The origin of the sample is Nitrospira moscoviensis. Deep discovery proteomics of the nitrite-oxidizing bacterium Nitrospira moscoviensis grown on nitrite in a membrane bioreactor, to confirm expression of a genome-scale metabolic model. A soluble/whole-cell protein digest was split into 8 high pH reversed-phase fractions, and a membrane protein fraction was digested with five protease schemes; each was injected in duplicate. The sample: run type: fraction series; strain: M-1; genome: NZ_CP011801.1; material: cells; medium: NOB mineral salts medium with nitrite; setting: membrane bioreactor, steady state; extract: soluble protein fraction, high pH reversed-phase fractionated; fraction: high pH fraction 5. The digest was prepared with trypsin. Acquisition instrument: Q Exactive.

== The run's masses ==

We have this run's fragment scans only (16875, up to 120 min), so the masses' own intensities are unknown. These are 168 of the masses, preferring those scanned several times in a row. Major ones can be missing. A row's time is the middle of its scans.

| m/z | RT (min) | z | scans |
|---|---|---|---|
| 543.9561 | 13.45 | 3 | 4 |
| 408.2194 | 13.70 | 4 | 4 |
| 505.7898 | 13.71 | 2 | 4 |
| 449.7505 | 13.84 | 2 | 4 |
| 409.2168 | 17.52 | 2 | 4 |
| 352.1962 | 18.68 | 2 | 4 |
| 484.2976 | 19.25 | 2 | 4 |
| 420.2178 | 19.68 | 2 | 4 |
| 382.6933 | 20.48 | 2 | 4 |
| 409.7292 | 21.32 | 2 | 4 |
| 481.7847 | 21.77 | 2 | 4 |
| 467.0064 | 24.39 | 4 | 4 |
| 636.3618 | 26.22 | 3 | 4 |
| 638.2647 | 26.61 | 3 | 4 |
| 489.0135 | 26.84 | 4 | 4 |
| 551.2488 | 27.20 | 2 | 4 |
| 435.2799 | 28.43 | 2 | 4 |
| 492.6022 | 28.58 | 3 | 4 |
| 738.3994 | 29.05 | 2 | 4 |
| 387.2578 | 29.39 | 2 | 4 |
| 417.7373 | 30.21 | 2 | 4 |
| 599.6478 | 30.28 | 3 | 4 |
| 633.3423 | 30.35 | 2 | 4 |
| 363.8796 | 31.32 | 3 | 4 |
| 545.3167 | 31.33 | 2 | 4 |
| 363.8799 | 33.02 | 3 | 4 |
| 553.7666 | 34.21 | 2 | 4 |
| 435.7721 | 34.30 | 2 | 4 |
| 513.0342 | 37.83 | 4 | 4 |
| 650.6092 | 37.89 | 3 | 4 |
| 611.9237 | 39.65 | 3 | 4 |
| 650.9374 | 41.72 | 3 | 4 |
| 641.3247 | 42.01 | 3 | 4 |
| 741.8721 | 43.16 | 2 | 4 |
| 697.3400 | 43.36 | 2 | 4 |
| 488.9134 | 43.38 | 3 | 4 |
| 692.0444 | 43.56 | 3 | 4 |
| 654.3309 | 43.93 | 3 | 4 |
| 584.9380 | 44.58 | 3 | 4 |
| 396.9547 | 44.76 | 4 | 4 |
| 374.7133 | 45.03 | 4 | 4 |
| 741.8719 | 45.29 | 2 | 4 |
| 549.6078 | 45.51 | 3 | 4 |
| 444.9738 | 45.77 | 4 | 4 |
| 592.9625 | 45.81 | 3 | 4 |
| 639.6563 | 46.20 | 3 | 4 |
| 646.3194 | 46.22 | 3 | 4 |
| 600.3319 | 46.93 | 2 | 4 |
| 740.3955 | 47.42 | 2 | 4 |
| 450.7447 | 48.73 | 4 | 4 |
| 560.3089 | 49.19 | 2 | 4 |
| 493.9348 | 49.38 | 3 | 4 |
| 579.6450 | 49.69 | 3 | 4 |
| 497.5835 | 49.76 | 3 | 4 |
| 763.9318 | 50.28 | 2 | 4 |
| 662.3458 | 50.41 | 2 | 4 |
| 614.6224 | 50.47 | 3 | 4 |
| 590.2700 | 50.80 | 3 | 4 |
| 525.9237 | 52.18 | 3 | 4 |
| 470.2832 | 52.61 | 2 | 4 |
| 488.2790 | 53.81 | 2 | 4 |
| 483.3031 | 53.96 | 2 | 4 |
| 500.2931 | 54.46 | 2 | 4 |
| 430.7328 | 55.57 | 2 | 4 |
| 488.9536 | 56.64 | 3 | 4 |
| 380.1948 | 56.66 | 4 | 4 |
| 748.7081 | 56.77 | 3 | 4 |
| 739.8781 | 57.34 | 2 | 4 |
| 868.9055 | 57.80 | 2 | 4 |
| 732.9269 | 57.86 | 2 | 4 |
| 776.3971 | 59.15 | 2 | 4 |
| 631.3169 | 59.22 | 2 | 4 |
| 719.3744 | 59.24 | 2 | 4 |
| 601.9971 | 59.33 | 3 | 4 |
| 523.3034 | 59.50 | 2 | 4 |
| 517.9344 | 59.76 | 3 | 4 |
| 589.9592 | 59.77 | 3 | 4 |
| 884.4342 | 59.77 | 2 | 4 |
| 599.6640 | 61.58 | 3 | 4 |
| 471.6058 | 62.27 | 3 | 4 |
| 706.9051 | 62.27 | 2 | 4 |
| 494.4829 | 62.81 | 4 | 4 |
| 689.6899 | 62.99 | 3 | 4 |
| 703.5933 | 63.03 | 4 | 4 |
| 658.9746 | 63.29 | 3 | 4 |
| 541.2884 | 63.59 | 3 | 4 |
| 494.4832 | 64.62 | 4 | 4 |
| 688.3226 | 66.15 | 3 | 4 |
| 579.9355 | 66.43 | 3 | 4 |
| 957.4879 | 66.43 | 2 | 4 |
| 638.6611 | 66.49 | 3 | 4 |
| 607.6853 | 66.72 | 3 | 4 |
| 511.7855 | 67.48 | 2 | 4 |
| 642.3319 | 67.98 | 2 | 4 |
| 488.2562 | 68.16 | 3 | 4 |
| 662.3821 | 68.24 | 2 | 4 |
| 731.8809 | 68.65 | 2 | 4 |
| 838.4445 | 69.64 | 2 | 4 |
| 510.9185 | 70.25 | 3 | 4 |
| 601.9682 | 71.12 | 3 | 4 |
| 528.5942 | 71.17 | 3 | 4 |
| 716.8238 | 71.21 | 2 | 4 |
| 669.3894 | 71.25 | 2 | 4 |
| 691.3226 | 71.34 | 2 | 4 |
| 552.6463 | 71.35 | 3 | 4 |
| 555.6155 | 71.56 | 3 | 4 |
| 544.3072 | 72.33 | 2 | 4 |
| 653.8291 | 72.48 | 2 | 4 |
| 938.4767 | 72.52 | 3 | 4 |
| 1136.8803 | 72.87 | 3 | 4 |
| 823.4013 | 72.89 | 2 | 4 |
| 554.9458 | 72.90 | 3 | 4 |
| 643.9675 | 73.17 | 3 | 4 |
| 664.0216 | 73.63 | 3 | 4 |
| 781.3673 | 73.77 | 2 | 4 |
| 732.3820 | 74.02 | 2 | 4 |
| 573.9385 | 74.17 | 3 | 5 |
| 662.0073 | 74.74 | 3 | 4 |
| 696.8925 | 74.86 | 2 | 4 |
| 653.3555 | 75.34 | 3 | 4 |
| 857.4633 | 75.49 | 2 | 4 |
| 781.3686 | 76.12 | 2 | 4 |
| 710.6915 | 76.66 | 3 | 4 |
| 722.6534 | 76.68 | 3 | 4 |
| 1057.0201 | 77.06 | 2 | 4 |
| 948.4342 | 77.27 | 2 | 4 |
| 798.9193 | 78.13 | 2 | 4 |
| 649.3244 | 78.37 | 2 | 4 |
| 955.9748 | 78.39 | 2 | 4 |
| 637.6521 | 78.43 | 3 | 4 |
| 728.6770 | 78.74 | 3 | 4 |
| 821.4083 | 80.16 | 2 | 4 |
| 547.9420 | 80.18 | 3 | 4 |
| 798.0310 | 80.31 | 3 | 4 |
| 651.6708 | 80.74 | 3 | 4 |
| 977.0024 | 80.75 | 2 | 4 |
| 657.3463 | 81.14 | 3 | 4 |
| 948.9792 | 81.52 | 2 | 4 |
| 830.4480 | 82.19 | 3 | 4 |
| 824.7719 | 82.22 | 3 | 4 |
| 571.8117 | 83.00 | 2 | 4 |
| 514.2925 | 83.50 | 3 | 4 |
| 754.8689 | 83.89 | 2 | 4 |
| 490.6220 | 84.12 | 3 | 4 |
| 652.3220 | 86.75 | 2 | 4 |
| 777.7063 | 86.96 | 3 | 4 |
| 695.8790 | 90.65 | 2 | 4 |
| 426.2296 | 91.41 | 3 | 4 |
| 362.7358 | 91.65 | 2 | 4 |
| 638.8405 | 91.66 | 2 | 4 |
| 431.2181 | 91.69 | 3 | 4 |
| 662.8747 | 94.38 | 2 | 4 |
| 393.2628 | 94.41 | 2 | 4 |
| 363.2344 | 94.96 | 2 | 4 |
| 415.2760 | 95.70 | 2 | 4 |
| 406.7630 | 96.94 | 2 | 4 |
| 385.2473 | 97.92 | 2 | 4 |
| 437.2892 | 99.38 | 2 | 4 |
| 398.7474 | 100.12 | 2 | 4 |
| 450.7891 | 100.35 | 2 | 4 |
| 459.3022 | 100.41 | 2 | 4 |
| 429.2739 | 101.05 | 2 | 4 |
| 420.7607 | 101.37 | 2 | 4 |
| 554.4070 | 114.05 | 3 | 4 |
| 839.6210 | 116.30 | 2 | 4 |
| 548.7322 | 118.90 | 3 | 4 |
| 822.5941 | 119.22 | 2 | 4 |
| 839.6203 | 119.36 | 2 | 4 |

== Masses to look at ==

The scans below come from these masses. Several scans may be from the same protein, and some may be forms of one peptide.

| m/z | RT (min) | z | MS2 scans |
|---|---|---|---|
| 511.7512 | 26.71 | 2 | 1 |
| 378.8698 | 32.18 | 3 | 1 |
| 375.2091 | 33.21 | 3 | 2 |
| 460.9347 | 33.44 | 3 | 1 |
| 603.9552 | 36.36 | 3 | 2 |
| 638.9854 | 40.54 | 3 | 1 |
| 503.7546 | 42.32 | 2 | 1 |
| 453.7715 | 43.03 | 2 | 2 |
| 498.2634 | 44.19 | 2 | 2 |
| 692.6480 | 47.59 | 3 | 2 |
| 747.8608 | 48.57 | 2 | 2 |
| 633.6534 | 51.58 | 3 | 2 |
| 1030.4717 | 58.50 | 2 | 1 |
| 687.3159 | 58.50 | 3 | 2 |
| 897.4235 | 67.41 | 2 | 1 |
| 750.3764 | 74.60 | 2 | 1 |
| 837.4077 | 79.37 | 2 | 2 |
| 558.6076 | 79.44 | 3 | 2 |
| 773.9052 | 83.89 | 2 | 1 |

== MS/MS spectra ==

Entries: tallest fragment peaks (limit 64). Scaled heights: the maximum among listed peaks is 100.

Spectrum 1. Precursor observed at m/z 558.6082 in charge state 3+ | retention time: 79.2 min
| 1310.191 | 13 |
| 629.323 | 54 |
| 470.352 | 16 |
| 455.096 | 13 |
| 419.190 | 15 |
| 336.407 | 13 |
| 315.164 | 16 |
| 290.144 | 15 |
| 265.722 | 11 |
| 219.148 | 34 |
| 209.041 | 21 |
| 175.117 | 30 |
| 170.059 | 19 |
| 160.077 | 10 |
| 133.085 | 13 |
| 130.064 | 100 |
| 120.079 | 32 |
ID: FVPWEDATVPIEDR
Confidence: 90%
Alternatives: none found
Protein: D-alanine aminotransferase (dat, A0A0K2GIU1)
Assigned peaks:
* 175.12 = y1
* 290.14 = y2
* 419.19 = y3
* 629.32 = y5
* 315.16 = y5++
* 219.15 = a2
* 120.08 = immonium F

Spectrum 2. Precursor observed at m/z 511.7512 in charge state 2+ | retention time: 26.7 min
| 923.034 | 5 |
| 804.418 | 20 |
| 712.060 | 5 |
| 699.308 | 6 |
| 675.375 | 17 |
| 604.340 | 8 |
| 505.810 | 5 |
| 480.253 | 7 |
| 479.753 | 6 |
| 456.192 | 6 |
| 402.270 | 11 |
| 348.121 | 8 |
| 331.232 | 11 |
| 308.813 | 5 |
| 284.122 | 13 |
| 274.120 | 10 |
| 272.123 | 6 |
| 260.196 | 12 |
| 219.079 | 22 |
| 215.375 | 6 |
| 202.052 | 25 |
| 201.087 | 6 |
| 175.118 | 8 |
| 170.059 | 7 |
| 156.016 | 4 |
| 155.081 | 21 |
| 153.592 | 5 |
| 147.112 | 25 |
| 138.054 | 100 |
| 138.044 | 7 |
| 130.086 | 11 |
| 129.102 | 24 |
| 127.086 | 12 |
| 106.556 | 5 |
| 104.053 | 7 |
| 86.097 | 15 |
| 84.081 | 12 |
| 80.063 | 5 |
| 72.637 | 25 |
ID: AM[+15.9949]EAAMAALK
Confidence: 99%
Alternatives: none found
Protein: Putative Tol-Pal system protein YbgF (Modular protein) (NITMOv2_3694, A0A0K2GGL8)
Assigned peaks:
* 147.11 = y1
* 260.20 = y2
* 331.23 = y3
* 402.27 = y4
* 604.34 = y6
* 675.38 = y7
* 804.42 = y8
* 219.08 = b2
* 348.12 = b3
* 129.10 = y1-H2O
* 130.09 = y1-NH3
* 155.08 = b2-CH4SO
* 284.12 = b3-CH4SO
* 699.31 = b8-CH4SO
* 479.75 = precursor-CH4SO++
* 272.12 = int(EAA)
* 274.12 = int(AAM)
* 84.08 = immonium K-NH3
* 86.10 = immonium L/I
* 104.05 = immonium M
* 480.25 = precursor-CH4SO++ isotope

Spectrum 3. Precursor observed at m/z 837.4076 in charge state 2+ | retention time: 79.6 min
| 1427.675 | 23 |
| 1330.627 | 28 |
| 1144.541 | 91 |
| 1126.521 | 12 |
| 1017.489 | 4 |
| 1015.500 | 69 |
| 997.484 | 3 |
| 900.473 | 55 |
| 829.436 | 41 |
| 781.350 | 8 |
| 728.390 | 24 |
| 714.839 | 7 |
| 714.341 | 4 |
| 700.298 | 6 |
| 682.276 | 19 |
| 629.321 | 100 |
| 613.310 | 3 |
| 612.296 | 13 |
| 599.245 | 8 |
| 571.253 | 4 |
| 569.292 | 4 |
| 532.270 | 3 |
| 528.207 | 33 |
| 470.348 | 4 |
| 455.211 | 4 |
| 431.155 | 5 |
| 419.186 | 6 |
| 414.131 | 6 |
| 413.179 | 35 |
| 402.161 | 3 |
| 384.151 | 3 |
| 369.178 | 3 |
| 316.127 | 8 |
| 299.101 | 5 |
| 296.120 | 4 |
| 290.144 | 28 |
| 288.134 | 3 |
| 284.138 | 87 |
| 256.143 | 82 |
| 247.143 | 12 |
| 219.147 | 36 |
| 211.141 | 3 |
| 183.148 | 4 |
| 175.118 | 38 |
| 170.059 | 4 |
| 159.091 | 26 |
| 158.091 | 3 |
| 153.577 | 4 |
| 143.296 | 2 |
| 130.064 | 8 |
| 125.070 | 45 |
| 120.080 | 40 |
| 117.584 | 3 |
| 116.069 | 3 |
The same neutral mass as scan 1, in a different charge state and at about the same time. Recurring here: that scan's y1, y2, y3 and y5.
ID: FVPWEDATVPIEDR
Confidence: 99%
Alternatives: none found
Protein: D-alanine aminotransferase (dat, A0A0K2GIU1)
Assigned peaks:
* 175.12 = y1
* 290.14 = y2
* 419.19 = y3
* 532.27 = y4
* 629.32 = y5
* 728.39 = y6
* 829.44 = y7
* 900.47 = y8
* 1015.50 = y9
* 1144.54 = y10
* 1330.63 = y11
* 1427.68 = y12
* 714.34 = y12++
* 247.14 = b2
* 158.09 = y1-NH3
* 402.16 = y3-NH3
* 612.30 = y5-NH3
* 997.48 = y9-H2O
* 1126.52 = y10-H2O
* 219.15 = a2
* 183.15 = int(PI-CO)
* 211.14 = int(PI)
* 256.14 = int(PW-CO)
* 284.14 = int(PW)
* 288.13 = int(WE-CO)
* 316.13 = int(WE)
* 413.18 = int(PWE)
* 431.16 = int(WED)
* 455.21 = int(PIED)
* 528.21 = int(PWED)
* 599.25 = int(PWEDA)
* 120.08 = immonium F
* 159.09 = immonium W

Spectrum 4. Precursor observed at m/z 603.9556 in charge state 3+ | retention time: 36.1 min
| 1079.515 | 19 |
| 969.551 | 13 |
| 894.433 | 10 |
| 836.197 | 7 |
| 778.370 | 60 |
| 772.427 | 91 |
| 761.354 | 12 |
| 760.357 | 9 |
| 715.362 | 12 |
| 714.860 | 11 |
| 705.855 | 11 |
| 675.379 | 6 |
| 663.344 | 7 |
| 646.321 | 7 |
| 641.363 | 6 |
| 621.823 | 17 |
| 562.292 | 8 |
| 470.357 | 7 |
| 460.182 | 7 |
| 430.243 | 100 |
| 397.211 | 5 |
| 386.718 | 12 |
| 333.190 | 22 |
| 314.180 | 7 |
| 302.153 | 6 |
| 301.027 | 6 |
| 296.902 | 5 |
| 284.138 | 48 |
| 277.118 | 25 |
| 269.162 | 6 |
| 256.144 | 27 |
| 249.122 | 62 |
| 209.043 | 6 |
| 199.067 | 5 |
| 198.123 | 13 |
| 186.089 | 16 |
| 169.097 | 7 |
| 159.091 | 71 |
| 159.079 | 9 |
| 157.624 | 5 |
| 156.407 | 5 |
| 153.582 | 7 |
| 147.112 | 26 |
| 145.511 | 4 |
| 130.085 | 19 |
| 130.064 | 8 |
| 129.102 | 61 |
ID: unknown
Several fragments fit a peptide of similar m/z: KGQTFTDPWK (2+, m/z 604.31): y1 147.11, b3 314.18, y2 333.19, y3 430.24, y5 646.32, b6 663.34, b7 778.37, y7 894.43, y9 1079.52

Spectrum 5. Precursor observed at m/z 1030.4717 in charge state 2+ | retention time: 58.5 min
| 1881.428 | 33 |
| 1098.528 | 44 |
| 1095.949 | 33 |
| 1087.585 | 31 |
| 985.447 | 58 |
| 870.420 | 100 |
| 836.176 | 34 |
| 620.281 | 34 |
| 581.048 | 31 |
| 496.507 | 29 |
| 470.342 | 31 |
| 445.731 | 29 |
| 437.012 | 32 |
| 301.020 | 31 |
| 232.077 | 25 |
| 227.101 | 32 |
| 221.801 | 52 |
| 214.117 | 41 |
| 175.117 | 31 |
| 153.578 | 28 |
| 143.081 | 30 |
ID: AAAFC[+57.0215]ANQQLDHLNEAMR
Confidence: 90%
Alternatives: none found
Protein: Pyridoxamine 5'-phosphate oxidase N-terminal domain-containing protein (NITMOv2_1496, A0A0K2GBG9)
Assigned peaks:
* 175.12 = y1
* 620.28 = y5
* 870.42 = y7
* 985.45 = y8
* 1098.53 = y9
* 143.08 = b2
* 214.12 = b3

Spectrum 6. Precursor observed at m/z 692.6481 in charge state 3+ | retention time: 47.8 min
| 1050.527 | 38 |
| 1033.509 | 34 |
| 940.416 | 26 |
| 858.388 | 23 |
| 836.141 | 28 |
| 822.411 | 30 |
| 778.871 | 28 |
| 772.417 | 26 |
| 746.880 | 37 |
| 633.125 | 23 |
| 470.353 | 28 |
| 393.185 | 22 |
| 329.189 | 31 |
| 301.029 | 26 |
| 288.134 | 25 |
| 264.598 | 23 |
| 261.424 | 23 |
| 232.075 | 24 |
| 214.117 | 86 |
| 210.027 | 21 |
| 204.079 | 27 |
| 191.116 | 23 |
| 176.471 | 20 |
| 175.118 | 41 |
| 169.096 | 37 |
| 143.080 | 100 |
Compared with scan 5, the neutral mass is about 15.99 Da heavier. Recurring here: scan 5's b2, b3 and y1.
ID: AAAFC[+57.0215]ANQQLDHLNEAM[+15.9949]R
Confidence: 90%
Alternatives: none found
Protein: Pyridoxamine 5'-phosphate oxidase N-terminal domain-containing protein (NITMOv2_1496, A0A0K2GBG9)
Assigned peaks:
* 175.12 = y1
* 393.19 = y3
* 858.39 = y14++
* 143.08 = b2
* 214.12 = b3
* 329.19 = y3-CH4SO
* 822.41 = y7-CH4SO
* 1050.53 = y9-CH4SO

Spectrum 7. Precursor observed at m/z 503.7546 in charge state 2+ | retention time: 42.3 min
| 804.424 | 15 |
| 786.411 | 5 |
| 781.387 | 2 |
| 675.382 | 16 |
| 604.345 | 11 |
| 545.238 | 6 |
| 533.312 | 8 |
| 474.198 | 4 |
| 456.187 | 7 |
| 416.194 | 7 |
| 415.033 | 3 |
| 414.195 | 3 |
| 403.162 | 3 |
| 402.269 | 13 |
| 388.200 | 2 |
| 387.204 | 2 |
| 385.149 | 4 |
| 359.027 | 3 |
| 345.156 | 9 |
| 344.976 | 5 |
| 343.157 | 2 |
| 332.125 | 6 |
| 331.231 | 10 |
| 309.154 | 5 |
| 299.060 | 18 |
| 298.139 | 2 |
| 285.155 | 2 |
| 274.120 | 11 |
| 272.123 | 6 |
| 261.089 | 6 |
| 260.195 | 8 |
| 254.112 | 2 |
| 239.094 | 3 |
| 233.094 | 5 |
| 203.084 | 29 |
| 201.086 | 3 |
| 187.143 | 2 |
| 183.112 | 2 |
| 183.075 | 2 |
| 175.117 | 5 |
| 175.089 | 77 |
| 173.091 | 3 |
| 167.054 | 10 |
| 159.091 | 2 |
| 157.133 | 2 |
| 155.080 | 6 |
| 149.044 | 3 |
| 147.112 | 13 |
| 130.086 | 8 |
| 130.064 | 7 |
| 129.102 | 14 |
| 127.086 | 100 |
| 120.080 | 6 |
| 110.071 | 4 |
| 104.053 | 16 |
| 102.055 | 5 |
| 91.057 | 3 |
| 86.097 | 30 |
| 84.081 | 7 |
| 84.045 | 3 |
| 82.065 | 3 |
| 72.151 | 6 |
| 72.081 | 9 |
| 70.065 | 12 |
Against scan 2, the neutral mass is about 15.99 Da lighter. Shared peaks include scan 2's y1, y2, y3, y4, y6, y7 and y8. Shifted by that mass: that scan's b2 to 203.08, b3 to 332.13.
ID: AMEAAMAALK
Confidence: 99%
Alternatives: none found
Protein: Putative Tol-Pal system protein YbgF (Modular protein) (NITMOv2_3694, A0A0K2GGL8)
Assigned peaks:
* 147.11 = y1
* 260.20 = y2
* 331.23 = y3
* 402.27 = y4
* 533.31 = y5
* 604.35 = y6
* 675.38 = y7
* 804.42 = y8
* 203.08 = b2
* 332.13 = b3
* 403.16 = b4
* 474.20 = b5
* 129.10 = y1-H2O
* 130.09 = y1-NH3
* 786.41 = y8-H2O
* 385.15 = b4-H2O
* 456.19 = b5-H2O
* 175.09 = a2
* 173.09 = int(EA-CO)
* 183.08 = int(EA-H2O)
* 201.09 = int(EA)
* 233.09 = int(ME-CO)
* 254.11 = int(EAA-H2O)
* 261.09 = int(ME)
* 272.12 = int(EAA)
* 274.12 = int(AAM)
* 345.16 = int(AAMA)
* 387.20 = int(MAAL)
* 84.05 = immonium E-H2O
* 84.08 = immonium K-NH3
* 86.10 = immonium L/I
* 102.06 = immonium E
* 104.05 = immonium M

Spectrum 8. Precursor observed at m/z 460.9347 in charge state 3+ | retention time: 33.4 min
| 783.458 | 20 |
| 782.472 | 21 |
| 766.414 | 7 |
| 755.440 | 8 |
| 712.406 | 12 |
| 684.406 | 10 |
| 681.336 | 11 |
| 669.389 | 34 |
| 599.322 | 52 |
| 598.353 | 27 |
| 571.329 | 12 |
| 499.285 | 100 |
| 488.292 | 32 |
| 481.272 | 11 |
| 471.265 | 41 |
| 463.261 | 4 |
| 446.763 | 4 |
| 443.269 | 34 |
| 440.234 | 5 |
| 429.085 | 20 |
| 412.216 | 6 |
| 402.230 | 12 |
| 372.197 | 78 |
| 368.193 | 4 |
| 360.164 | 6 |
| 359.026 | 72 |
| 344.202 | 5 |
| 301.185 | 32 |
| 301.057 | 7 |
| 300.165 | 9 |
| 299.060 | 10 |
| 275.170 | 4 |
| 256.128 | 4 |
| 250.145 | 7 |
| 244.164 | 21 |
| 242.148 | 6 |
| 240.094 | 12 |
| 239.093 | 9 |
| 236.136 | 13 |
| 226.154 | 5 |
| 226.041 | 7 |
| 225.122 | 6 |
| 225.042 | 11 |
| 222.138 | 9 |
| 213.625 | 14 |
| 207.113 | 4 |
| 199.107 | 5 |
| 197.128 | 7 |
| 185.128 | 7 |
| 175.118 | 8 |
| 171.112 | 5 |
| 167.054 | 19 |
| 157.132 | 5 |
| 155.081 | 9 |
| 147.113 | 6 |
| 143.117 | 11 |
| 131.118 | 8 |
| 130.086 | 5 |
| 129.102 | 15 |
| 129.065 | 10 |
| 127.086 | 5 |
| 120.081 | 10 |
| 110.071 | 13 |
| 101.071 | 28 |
ID: RTNVQLAVPTGPK
Confidence: 99%
Alternatives: none found
Protein: Diaminopimelate epimerase (dapF, A0A0K2G7Y1)
Assigned peaks:
* 147.11 = y1
* 244.16 = y2
* 301.19 = y3
* 402.23 = y4
* 499.29 = y5
* 250.15 = y5++
* 598.35 = y6
* 669.39 = y7
* 782.47 = y8
* 372.20 = b3
* 471.27 = b4
* 236.14 = b4++
* 599.32 = b5
* 300.17 = b5++
* 712.41 = b6
* 129.10 = y1-H2O
* 130.09 = y1-NH3
* 226.15 = y2-H2O
* 481.27 = y5-H2O
* 446.76 = y9-H2O++
* 766.41 = b7-NH3
* 344.20 = a3
* 443.27 = a4
* 571.33 = a5
* 127.09 = int(GP-CO)
* 143.12 = int(AV-CO)
* 155.08 = int(GP)
* 157.13 = int(LA-CO)
* 171.11 = int(AV)
* 185.13 = int(LA)
* 197.13 = int(VP)
* 199.11 = int(PT)
* 242.15 = int(QL)
* 256.13 = int(PTG)
* 101.07 = immonium Q

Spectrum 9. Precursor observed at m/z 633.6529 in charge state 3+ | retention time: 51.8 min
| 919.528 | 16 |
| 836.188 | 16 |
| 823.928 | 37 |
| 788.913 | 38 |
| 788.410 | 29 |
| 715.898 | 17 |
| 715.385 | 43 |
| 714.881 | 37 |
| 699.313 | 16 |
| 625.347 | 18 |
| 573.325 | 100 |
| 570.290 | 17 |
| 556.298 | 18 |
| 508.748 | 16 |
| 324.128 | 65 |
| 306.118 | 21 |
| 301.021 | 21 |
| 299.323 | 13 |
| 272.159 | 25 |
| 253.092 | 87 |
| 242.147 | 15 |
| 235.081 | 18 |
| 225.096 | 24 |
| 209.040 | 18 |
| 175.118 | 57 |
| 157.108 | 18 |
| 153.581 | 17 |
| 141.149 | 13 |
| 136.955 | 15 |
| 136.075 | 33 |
ID: DHAFPADARPTTVMTIR
Confidence: 90%
Alternatives: none found
Protein: D-alanine aminotransferase (dat, A0A0K2GIU1)
Assigned peaks:
* 175.12 = y1
* 573.33 = y10++
* 714.88 = y13++
* 788.41 = y14++
* 823.93 = y15++
* 253.09 = b2
* 324.13 = b3
* 157.11 = y1-H2O
* 235.08 = b2-H2O
* 306.12 = b3-H2O
* 225.10 = a2
* 715.39 = y13++ isotope
* 788.91 = y14++ isotope

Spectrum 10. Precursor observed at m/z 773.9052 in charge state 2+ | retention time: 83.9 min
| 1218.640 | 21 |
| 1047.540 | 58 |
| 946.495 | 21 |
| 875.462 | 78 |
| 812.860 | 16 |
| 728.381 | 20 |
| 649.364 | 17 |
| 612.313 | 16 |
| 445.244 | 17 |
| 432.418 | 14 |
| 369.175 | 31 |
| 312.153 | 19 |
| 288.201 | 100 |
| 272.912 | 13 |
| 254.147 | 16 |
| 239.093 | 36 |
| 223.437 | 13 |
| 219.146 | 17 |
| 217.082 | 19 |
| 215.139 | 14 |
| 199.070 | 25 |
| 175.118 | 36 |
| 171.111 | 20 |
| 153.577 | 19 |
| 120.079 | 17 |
ID: ESLGLTAPEFVDLR
Confidence: 99%
Alternatives: none found
Protein: Band 7 domain-containing protein (NITMOv2_1147, A0A0K2G9F0)
Assigned peaks:
* 175.12 = y1
* 288.20 = y2
* 649.36 = y5
* 875.46 = y7
* 946.50 = y8
* 1047.54 = y9
* 217.08 = b2
* 199.07 = b2-H2O
* 312.15 = b3-H2O
* 369.18 = b4-H2O
* 171.11 = int(LG)
* 215.14 = int(LT)
* 120.08 = immonium F

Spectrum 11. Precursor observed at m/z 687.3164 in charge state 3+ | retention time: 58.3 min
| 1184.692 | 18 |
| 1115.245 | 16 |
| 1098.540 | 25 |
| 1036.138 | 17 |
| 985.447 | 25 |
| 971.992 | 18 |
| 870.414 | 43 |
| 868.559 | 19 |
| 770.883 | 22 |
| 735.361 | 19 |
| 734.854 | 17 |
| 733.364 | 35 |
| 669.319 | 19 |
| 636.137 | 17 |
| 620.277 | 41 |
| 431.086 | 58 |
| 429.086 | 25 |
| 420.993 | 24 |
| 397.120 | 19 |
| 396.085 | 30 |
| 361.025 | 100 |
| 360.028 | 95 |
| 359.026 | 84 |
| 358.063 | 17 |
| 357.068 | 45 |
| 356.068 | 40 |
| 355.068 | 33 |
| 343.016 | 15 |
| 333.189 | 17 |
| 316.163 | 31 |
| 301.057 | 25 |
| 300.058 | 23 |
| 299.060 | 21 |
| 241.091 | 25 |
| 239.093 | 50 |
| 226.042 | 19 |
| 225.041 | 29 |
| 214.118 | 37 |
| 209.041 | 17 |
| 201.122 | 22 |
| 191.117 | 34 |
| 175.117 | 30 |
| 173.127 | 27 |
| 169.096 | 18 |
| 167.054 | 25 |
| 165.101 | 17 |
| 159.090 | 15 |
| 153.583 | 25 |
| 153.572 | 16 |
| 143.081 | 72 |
Same neutral mass as scan 5, in a different charge state and at about the same time. Shared peaks include that scan's b2, b3, y1, y5, y7, y8 and y9.
ID: AAAFC[+57.0215]ANQQLDHLNEAMR
Confidence: 99%
Alternatives: none found
Protein: Pyridoxamine 5'-phosphate oxidase N-terminal domain-containing protein (NITMOv2_1496, A0A0K2GBG9)
Assigned peaks:
* 175.12 = y1
* 153.58 = y2++
* 620.28 = y5
* 733.36 = y6
* 870.41 = y7
* 985.45 = y8
* 1098.54 = y9
* 734.85 = y12++
* 143.08 = b2
* 214.12 = b3
* 669.32 = y11-NH3++
* 735.36 = y12++ isotope

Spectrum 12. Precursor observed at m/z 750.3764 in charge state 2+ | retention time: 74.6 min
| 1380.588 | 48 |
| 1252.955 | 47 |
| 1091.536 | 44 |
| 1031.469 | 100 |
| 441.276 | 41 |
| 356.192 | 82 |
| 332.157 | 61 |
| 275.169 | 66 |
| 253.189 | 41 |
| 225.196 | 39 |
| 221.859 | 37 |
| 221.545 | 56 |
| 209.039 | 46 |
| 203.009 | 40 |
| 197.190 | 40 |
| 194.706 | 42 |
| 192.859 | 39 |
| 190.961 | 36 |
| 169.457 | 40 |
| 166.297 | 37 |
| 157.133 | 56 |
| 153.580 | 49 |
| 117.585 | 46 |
ID: ALNGLPYAYFDQK
Confidence: 90%
Alternatives: none found
Protein: DHHA1 domain-containing protein (NITMOv2_4288, A0A0K2GI92)
Assigned peaks:
* 275.17 = y2
* 1031.47 = y8
* 356.19 = b4
* 157.13 = a2

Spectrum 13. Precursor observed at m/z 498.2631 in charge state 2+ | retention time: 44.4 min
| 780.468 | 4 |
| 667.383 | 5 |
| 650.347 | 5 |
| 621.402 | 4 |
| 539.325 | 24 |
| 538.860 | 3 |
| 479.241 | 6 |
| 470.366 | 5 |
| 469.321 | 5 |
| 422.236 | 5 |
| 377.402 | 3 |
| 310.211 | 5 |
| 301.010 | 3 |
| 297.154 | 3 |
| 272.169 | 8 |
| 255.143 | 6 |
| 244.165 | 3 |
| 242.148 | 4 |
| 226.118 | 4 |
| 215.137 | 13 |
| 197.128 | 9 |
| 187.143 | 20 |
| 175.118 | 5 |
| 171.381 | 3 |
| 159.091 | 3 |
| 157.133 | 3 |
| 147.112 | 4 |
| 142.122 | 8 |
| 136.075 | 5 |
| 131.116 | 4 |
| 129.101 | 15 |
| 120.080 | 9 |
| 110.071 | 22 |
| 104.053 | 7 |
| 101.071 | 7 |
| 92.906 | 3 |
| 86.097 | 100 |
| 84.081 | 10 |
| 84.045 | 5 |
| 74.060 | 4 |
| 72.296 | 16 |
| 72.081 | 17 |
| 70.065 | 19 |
ID: ITMVEFQK
Confidence: 95%
Alternatives: none found
Protein: Band 7 domain-containing protein (NITMOv2_1147, A0A0K2G9F0)
Assigned peaks:
* 147.11 = y1
* 422.24 = y3
* 650.35 = y5
* 215.14 = b2
* 129.10 = y1-H2O
* 197.13 = b2-H2O
* 187.14 = a2
* 72.08 = immonium V
* 74.06 = immonium T
* 84.05 = immonium E-H2O
* 84.08 = immonium K-NH3
* 86.10 = immonium L/I
* 101.07 = immonium Q
* 104.05 = immonium M
* 120.08 = immonium F

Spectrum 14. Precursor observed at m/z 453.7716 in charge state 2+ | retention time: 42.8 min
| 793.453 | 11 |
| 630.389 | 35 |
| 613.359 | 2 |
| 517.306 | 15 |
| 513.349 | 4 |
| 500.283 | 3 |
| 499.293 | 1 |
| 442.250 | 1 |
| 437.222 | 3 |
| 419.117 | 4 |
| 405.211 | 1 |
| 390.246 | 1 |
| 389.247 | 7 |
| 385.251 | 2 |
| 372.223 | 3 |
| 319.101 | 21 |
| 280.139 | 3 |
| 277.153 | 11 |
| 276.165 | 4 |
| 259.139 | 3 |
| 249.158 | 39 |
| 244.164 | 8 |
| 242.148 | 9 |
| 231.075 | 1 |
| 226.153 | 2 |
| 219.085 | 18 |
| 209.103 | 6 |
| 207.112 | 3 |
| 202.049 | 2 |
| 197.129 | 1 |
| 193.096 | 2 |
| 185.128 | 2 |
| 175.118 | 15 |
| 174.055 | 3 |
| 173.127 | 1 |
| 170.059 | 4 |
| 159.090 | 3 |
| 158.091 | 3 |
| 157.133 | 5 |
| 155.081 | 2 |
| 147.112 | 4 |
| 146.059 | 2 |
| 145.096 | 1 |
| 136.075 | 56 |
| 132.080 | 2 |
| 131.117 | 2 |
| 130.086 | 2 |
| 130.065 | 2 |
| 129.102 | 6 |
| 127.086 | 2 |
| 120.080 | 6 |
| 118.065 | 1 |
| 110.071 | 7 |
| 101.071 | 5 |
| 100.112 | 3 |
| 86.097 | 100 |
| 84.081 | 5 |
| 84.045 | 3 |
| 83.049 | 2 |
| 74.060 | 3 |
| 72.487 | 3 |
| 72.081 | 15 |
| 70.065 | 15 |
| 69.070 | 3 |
ID: IYLQITR
Confidence: 99%
Alternatives: none found
Protein: D-alanine aminotransferase (dat, A0A0K2GIU1)
Assigned peaks:
* 175.12 = y1
* 276.17 = y2
* 389.25 = y3
* 517.31 = y4
* 630.39 = y5
* 793.45 = y6
* 277.15 = b2
* 158.09 = y1-NH3
* 259.14 = y2-NH3
* 499.29 = y4-H2O
* 372.22 = b3-H2O
* 500.28 = b4-H2O
* 249.16 = a2
* 242.15 = int(LQ)
* 405.21 = int(YLQ)
* 74.06 = immonium T
* 84.05 = immonium Q-NH3
* 86.10 = immonium L/I
* 101.07 = immonium Q
* 136.08 = immonium Y

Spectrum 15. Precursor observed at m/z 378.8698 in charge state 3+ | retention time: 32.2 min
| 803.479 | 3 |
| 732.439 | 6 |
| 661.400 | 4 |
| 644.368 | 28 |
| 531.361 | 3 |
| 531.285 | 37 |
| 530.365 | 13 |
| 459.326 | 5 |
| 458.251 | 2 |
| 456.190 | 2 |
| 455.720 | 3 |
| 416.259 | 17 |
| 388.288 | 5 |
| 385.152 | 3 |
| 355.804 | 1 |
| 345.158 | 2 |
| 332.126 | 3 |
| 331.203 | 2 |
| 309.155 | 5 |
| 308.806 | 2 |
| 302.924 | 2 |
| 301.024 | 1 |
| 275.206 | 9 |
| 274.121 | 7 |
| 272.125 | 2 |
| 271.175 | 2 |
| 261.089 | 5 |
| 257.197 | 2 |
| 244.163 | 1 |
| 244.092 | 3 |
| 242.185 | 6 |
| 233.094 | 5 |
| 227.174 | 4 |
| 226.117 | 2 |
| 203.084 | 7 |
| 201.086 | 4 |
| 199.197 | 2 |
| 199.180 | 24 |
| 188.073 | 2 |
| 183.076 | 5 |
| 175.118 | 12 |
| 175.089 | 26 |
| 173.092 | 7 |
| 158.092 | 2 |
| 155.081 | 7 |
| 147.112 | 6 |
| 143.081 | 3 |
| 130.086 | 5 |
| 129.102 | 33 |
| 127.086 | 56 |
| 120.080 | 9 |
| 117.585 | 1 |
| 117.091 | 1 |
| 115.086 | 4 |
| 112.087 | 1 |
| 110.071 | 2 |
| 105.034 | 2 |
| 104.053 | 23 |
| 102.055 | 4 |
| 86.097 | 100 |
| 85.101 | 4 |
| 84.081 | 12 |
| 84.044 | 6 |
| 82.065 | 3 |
Relative to scan 7, the neutral mass is about 128.09 Da heavier. Recurring here: that scan's b2, b3 and y1. Moved by the same mass: that scan's y2 to 388.29 (y3 here), y3 to 459.33 (y4 here), y4 to 530.37 (y5 here), y5 to 661.40 (y6 here), y6 to 732.44 (y7 here).
ID: AMEAAMAALKK
Confidence: 99%
Alternatives: none found
Protein: Putative Tol-Pal system protein YbgF (Modular protein) (NITMOv2_3694, A0A0K2GGL8)
Assigned peaks:
* 147.11 = y1
* 275.21 = y2
* 388.29 = y3
* 459.33 = y4
* 530.37 = y5
* 661.40 = y6
* 331.20 = y6++
* 732.44 = y7
* 803.48 = y8
* 203.08 = b2
* 332.13 = b3
* 129.10 = y1-H2O
* 130.09 = y1-NH3
* 257.20 = y2-H2O
* 644.37 = y6-NH3
* 458.25 = y9-NH3++
* 385.15 = b4-H2O
* 456.19 = b5-H2O
* 175.09 = a2
* 115.09 = int(AA-CO)
* 143.08 = int(AA)
* 173.09 = int(EA-CO)
* 183.08 = int(EA-H2O)
* 201.09 = int(EA)
* 233.09 = int(ME-CO)
* 242.19 = int(LK)
* 261.09 = int(ME)
* 272.13 = int(EAA)
* 274.12 = int(AAM)
* 345.16 = int(AAMA)
* 84.04 = immonium E-H2O
* 84.08 = immonium K-NH3
* 86.10 = immonium L/I
* 102.06 = immonium E
* 104.05 = immonium M

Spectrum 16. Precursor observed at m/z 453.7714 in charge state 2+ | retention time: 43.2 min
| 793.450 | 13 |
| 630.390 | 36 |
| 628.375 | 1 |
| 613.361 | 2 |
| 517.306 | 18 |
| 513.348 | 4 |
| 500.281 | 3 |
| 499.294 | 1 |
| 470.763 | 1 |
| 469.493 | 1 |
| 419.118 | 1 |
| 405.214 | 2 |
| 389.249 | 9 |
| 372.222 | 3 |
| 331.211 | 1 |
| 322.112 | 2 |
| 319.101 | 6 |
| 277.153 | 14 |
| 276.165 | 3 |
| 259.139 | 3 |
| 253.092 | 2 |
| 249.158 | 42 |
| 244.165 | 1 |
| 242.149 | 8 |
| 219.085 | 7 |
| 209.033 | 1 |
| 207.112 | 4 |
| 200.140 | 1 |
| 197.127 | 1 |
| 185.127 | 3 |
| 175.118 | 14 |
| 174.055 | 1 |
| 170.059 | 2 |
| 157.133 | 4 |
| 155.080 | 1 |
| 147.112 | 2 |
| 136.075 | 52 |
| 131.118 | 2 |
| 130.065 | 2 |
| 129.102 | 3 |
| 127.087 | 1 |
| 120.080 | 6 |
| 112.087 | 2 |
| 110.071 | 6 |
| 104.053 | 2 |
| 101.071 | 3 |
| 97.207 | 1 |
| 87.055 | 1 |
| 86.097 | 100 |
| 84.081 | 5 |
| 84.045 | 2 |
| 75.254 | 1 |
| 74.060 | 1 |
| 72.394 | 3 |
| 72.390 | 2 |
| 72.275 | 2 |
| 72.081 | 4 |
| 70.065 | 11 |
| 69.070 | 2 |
Same precursor as scan 14 and at about the same time. Shared peaks include that scan's b2, y1, y2, y3, y4, y5 and y6.
ID: IYLQITR
Confidence: 99%
Alternatives: none found
Protein: D-alanine aminotransferase (dat, A0A0K2GIU1)
Assigned peaks:
* 175.12 = y1
* 276.17 = y2
* 389.25 = y3
* 517.31 = y4
* 630.39 = y5
* 793.45 = y6
* 277.15 = b2
* 499.29 = y4-H2O
* 259.14 = b2-H2O
* 372.22 = b3-H2O
* 500.28 = b4-H2O
* 613.36 = b5-H2O
* 249.16 = a2
* 242.15 = int(LQ)
* 405.21 = int(YLQ)
* 74.06 = immonium T
* 84.05 = immonium Q-NH3
* 86.10 = immonium L/I
* 101.07 = immonium Q
* 112.09 = immonium R-NH3
* 136.08 = immonium Y

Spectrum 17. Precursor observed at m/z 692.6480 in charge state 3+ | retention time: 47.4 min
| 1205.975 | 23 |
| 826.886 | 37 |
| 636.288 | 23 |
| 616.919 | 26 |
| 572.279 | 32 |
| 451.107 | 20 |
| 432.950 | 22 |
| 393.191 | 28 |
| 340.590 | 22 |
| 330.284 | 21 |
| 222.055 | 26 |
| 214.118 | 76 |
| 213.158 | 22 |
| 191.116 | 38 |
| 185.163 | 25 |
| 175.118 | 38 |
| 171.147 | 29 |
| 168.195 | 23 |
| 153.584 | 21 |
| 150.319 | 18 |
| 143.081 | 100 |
Same precursor as scan 6 and at about the same time. Shared peaks include that scan's b2, b3, y1 and y3.
ID: AAAFC[+57.0215]ANQQLDHLNEAM[+15.9949]R
Confidence: 90%
Alternatives: none found
Protein: Pyridoxamine 5'-phosphate oxidase N-terminal domain-containing protein (NITMOv2_1496, A0A0K2GBG9)
Assigned peaks:
* 175.12 = y1
* 393.19 = y3
* 143.08 = b2
* 214.12 = b3
* 572.28 = y5-CH4SO

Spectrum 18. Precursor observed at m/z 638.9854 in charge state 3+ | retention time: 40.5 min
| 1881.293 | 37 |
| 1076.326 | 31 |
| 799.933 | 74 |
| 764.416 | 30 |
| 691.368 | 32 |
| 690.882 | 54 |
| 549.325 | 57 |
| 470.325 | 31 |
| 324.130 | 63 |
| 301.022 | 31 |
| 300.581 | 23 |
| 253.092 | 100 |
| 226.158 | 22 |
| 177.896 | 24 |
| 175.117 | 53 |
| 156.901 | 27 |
Relative to scan 9, the neutral mass is about 16.00 Da heavier. Recurring here: scan 9's b2, b3 and y1.
ID: DHAFPADARPTTVM[+15.9949]TIR
Confidence: 60%
Alternatives: none found
Protein: D-alanine aminotransferase (dat, A0A0K2GIU1), if the peptide is right
Assigned peaks:
* 175.12 = y1
* 253.09 = b2
* 324.13 = b3

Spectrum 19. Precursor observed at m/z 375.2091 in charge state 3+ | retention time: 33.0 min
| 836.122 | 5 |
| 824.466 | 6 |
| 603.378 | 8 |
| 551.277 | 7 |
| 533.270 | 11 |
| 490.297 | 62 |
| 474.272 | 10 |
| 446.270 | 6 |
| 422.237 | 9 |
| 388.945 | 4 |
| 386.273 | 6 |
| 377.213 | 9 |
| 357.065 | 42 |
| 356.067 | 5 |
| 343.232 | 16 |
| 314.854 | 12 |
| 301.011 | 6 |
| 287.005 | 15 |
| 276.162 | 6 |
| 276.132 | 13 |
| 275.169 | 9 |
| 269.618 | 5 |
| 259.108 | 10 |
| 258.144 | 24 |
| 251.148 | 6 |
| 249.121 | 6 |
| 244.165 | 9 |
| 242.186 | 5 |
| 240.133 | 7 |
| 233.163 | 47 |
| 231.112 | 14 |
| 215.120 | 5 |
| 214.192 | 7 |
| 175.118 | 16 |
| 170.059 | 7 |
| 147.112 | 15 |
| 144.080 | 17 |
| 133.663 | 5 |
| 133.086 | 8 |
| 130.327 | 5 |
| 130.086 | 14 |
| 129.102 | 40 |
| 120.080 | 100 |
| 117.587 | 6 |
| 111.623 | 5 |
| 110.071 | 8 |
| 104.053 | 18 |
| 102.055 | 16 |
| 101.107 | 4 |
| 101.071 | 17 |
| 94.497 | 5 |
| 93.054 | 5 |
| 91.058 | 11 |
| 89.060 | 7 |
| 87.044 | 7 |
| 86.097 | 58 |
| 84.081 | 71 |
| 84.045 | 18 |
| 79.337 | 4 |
Against scan 13, the neutral mass is about 128.09 Da heavier. Shared peaks include that scan's y1 and y3. Shifted by that mass: scan 13's b2 to 343.23 (b3 here).
ID: KITMVEFQK
Confidence: 99%
Alternatives: none found
Protein: Band 7 domain-containing protein (NITMOv2_1147, A0A0K2G9F0)
Assigned peaks:
* 147.11 = y1
* 275.17 = y2
* 422.24 = y3
* 551.28 = y4
* 242.19 = b2
* 343.23 = b3
* 474.27 = b4
* 129.10 = y1-H2O
* 130.09 = y1-NH3
* 258.14 = y2-NH3
* 533.27 = y4-H2O
* 101.11 = a1
* 214.19 = a2
* 84.05 = immonium E-H2O
* 84.08 = immonium K-NH3
* 86.10 = immonium L/I
* 101.07 = immonium Q
* 102.06 = immonium E
* 104.05 = immonium M
* 120.08 = immonium F

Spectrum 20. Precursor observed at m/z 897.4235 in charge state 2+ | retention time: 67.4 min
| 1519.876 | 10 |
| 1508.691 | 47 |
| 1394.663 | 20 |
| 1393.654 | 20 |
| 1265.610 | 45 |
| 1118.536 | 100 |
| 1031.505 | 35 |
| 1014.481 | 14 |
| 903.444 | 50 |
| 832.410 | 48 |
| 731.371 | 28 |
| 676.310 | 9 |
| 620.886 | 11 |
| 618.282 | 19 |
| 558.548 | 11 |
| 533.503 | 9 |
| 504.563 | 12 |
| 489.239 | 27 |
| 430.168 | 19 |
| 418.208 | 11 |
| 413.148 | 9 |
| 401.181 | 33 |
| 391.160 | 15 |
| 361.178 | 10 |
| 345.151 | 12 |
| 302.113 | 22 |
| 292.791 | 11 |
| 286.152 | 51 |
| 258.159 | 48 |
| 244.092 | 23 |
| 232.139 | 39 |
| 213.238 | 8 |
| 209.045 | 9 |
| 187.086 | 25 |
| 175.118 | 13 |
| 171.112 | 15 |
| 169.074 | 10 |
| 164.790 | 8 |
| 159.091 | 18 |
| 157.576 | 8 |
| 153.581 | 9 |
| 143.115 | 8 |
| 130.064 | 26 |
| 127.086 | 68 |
ID: VWDQFSQATLEQEGR
Confidence: 99%
Alternatives: none found
Protein: DHHA1 domain-containing protein (NITMOv2_4288, A0A0K2GI92)
Assigned peaks:
* 175.12 = y1
* 232.14 = y2
* 361.18 = y3
* 489.24 = y4
* 618.28 = y5
* 731.37 = y6
* 832.41 = y7
* 903.44 = y8
* 1031.51 = y9
* 1118.54 = y10
* 1265.61 = y11
* 1393.65 = y12
* 1508.69 = y13
* 286.15 = b2
* 401.18 = b3
* 676.31 = b5
* 1014.48 = y9-NH3
* 258.16 = a2
* 244.09 = int(DQ)
* 302.11 = int(WD)
* 391.16 = int(DQF)
* 430.17 = int(WDQ)
* 159.09 = immonium W
* 1394.66 = y12 isotope

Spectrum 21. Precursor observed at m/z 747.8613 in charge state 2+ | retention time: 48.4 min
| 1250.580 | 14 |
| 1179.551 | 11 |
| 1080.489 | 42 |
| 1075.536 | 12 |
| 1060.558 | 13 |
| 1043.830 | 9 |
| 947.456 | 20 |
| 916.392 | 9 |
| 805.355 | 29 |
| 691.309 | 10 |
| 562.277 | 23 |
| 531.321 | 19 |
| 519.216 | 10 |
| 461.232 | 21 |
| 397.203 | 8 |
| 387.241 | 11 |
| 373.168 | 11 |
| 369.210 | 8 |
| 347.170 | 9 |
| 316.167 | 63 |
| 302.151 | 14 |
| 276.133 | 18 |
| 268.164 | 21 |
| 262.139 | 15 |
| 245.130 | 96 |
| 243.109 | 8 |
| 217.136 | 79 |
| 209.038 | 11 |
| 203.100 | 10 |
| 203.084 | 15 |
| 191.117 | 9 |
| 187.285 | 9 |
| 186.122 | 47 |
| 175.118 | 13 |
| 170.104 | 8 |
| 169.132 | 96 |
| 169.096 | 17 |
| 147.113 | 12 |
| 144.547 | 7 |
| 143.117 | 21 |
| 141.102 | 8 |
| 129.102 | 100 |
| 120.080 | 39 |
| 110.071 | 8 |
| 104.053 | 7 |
ID: LMAVFQNETAQDK
Confidence: 99%
Alternatives: none found
Protein: HEAT repeat domain-containing protein (NITMOv2_0472, A0A0K2G7I7)
Assigned peaks:
* 147.11 = y1
* 262.14 = y2
* 461.23 = y4
* 562.28 = y5
* 691.31 = y6
* 805.36 = y7
* 1080.49 = y9
* 1179.55 = y10
* 1250.58 = y11
* 245.13 = b2
* 316.17 = b3
* 129.10 = y1-H2O
* 373.17 = y3-NH3
* 916.39 = y8-NH3
* 217.14 = a2
* 203.08 = int(MA)
* 243.11 = int(QN)
* 276.13 = int(FQ)
* 302.15 = int(MAV)
* 519.22 = int(FQNE)
* 104.05 = immonium M
* 120.08 = immonium F

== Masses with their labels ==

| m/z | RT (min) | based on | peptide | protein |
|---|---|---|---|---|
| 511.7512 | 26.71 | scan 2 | AM[+15.9949]EAAMAALK | Putative Tol-Pal system protein YbgF (Modular protein) (A0A0K2GGL8) |
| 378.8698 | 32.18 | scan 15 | AMEAAMAALKK | Putative Tol-Pal system protein YbgF (Modular protein) (A0A0K2GGL8) |
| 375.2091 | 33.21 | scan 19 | KITMVEFQK | Band 7 domain-containing protein (A0A0K2G9F0) |
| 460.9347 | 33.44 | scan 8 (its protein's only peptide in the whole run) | RTNVQLAVPTGPK | dapF (rests on one peptide) |
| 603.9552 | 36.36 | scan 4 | unassigned | - |
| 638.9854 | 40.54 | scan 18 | DHAFPADARPTTVM[+15.9949]TIR (uncertain) | dat, if the peptide is right |
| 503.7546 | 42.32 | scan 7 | AMEAAMAALK | Putative Tol-Pal system protein YbgF (Modular protein) (A0A0K2GGL8) |
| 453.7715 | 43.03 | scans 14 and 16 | IYLQITR | dat |
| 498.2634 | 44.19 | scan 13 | ITMVEFQK | Band 7 domain-containing protein (A0A0K2G9F0) |
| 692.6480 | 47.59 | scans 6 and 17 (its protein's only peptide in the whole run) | AAAFC[+57.0215]ANQQLDHLNEAM[+15.9949]R | Pyridoxamine 5'-phosphate oxidase N-terminal domain-containing protein (A0A0K2GBG9) (rests on one peptide) |
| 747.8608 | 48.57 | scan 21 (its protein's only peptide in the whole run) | LMAVFQNETAQDK | HEAT repeat domain-containing protein (A0A0K2G7I7) (rests on one peptide) |
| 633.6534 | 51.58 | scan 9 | DHAFPADARPTTVMTIR | dat |
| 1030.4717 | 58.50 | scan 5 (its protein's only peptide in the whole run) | AAAFC[+57.0215]ANQQLDHLNEAMR | Pyridoxamine 5'-phosphate oxidase N-terminal domain-containing protein (A0A0K2GBG9) (rests on one peptide) |
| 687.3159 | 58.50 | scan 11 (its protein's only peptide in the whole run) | AAAFC[+57.0215]ANQQLDHLNEAMR | Pyridoxamine 5'-phosphate oxidase N-terminal domain-containing protein (A0A0K2GBG9) (rests on one peptide) |
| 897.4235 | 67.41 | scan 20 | VWDQFSQATLEQEGR | DHHA1 domain-containing protein (A0A0K2GI92) |
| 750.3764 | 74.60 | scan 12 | ALNGLPYAYFDQK | DHHA1 domain-containing protein (A0A0K2GI92) |
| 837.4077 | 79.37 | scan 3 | FVPWEDATVPIEDR | dat |
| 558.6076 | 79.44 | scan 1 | FVPWEDATVPIEDR | dat |
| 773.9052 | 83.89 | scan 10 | ESLGLTAPEFVDLR | Band 7 domain-containing protein (A0A0K2G9F0) |

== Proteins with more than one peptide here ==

- Scans 1, 3, 9, 14 and 16: 3 peptides of D-alanine aminotransferase (dat, A0A0K2GIU1). These scans cover residues 20-33, 98-104 and 110-126 of its 288 residues. Scan 18 may belong here too.
- Scans 2, 7 and 15: 2 peptides of Putative Tol-Pal system protein YbgF (Modular protein) (NITMOv2_3694, A0A0K2GGL8). These scans cover residues 156-166 of its 529 residues.
- Scans 10, 13 and 19: 3 peptides of Band 7 domain-containing protein (NITMOv2_1147, A0A0K2G9F0). These scans cover residues 200-208 and 229-242 of its 278 residues.
- Scans 12 and 20: 2 peptides of DHHA1 domain-containing protein (NITMOv2_4288, A0A0K2GI92). These scans cover residues 95-107 and 159-173 of its 291 residues.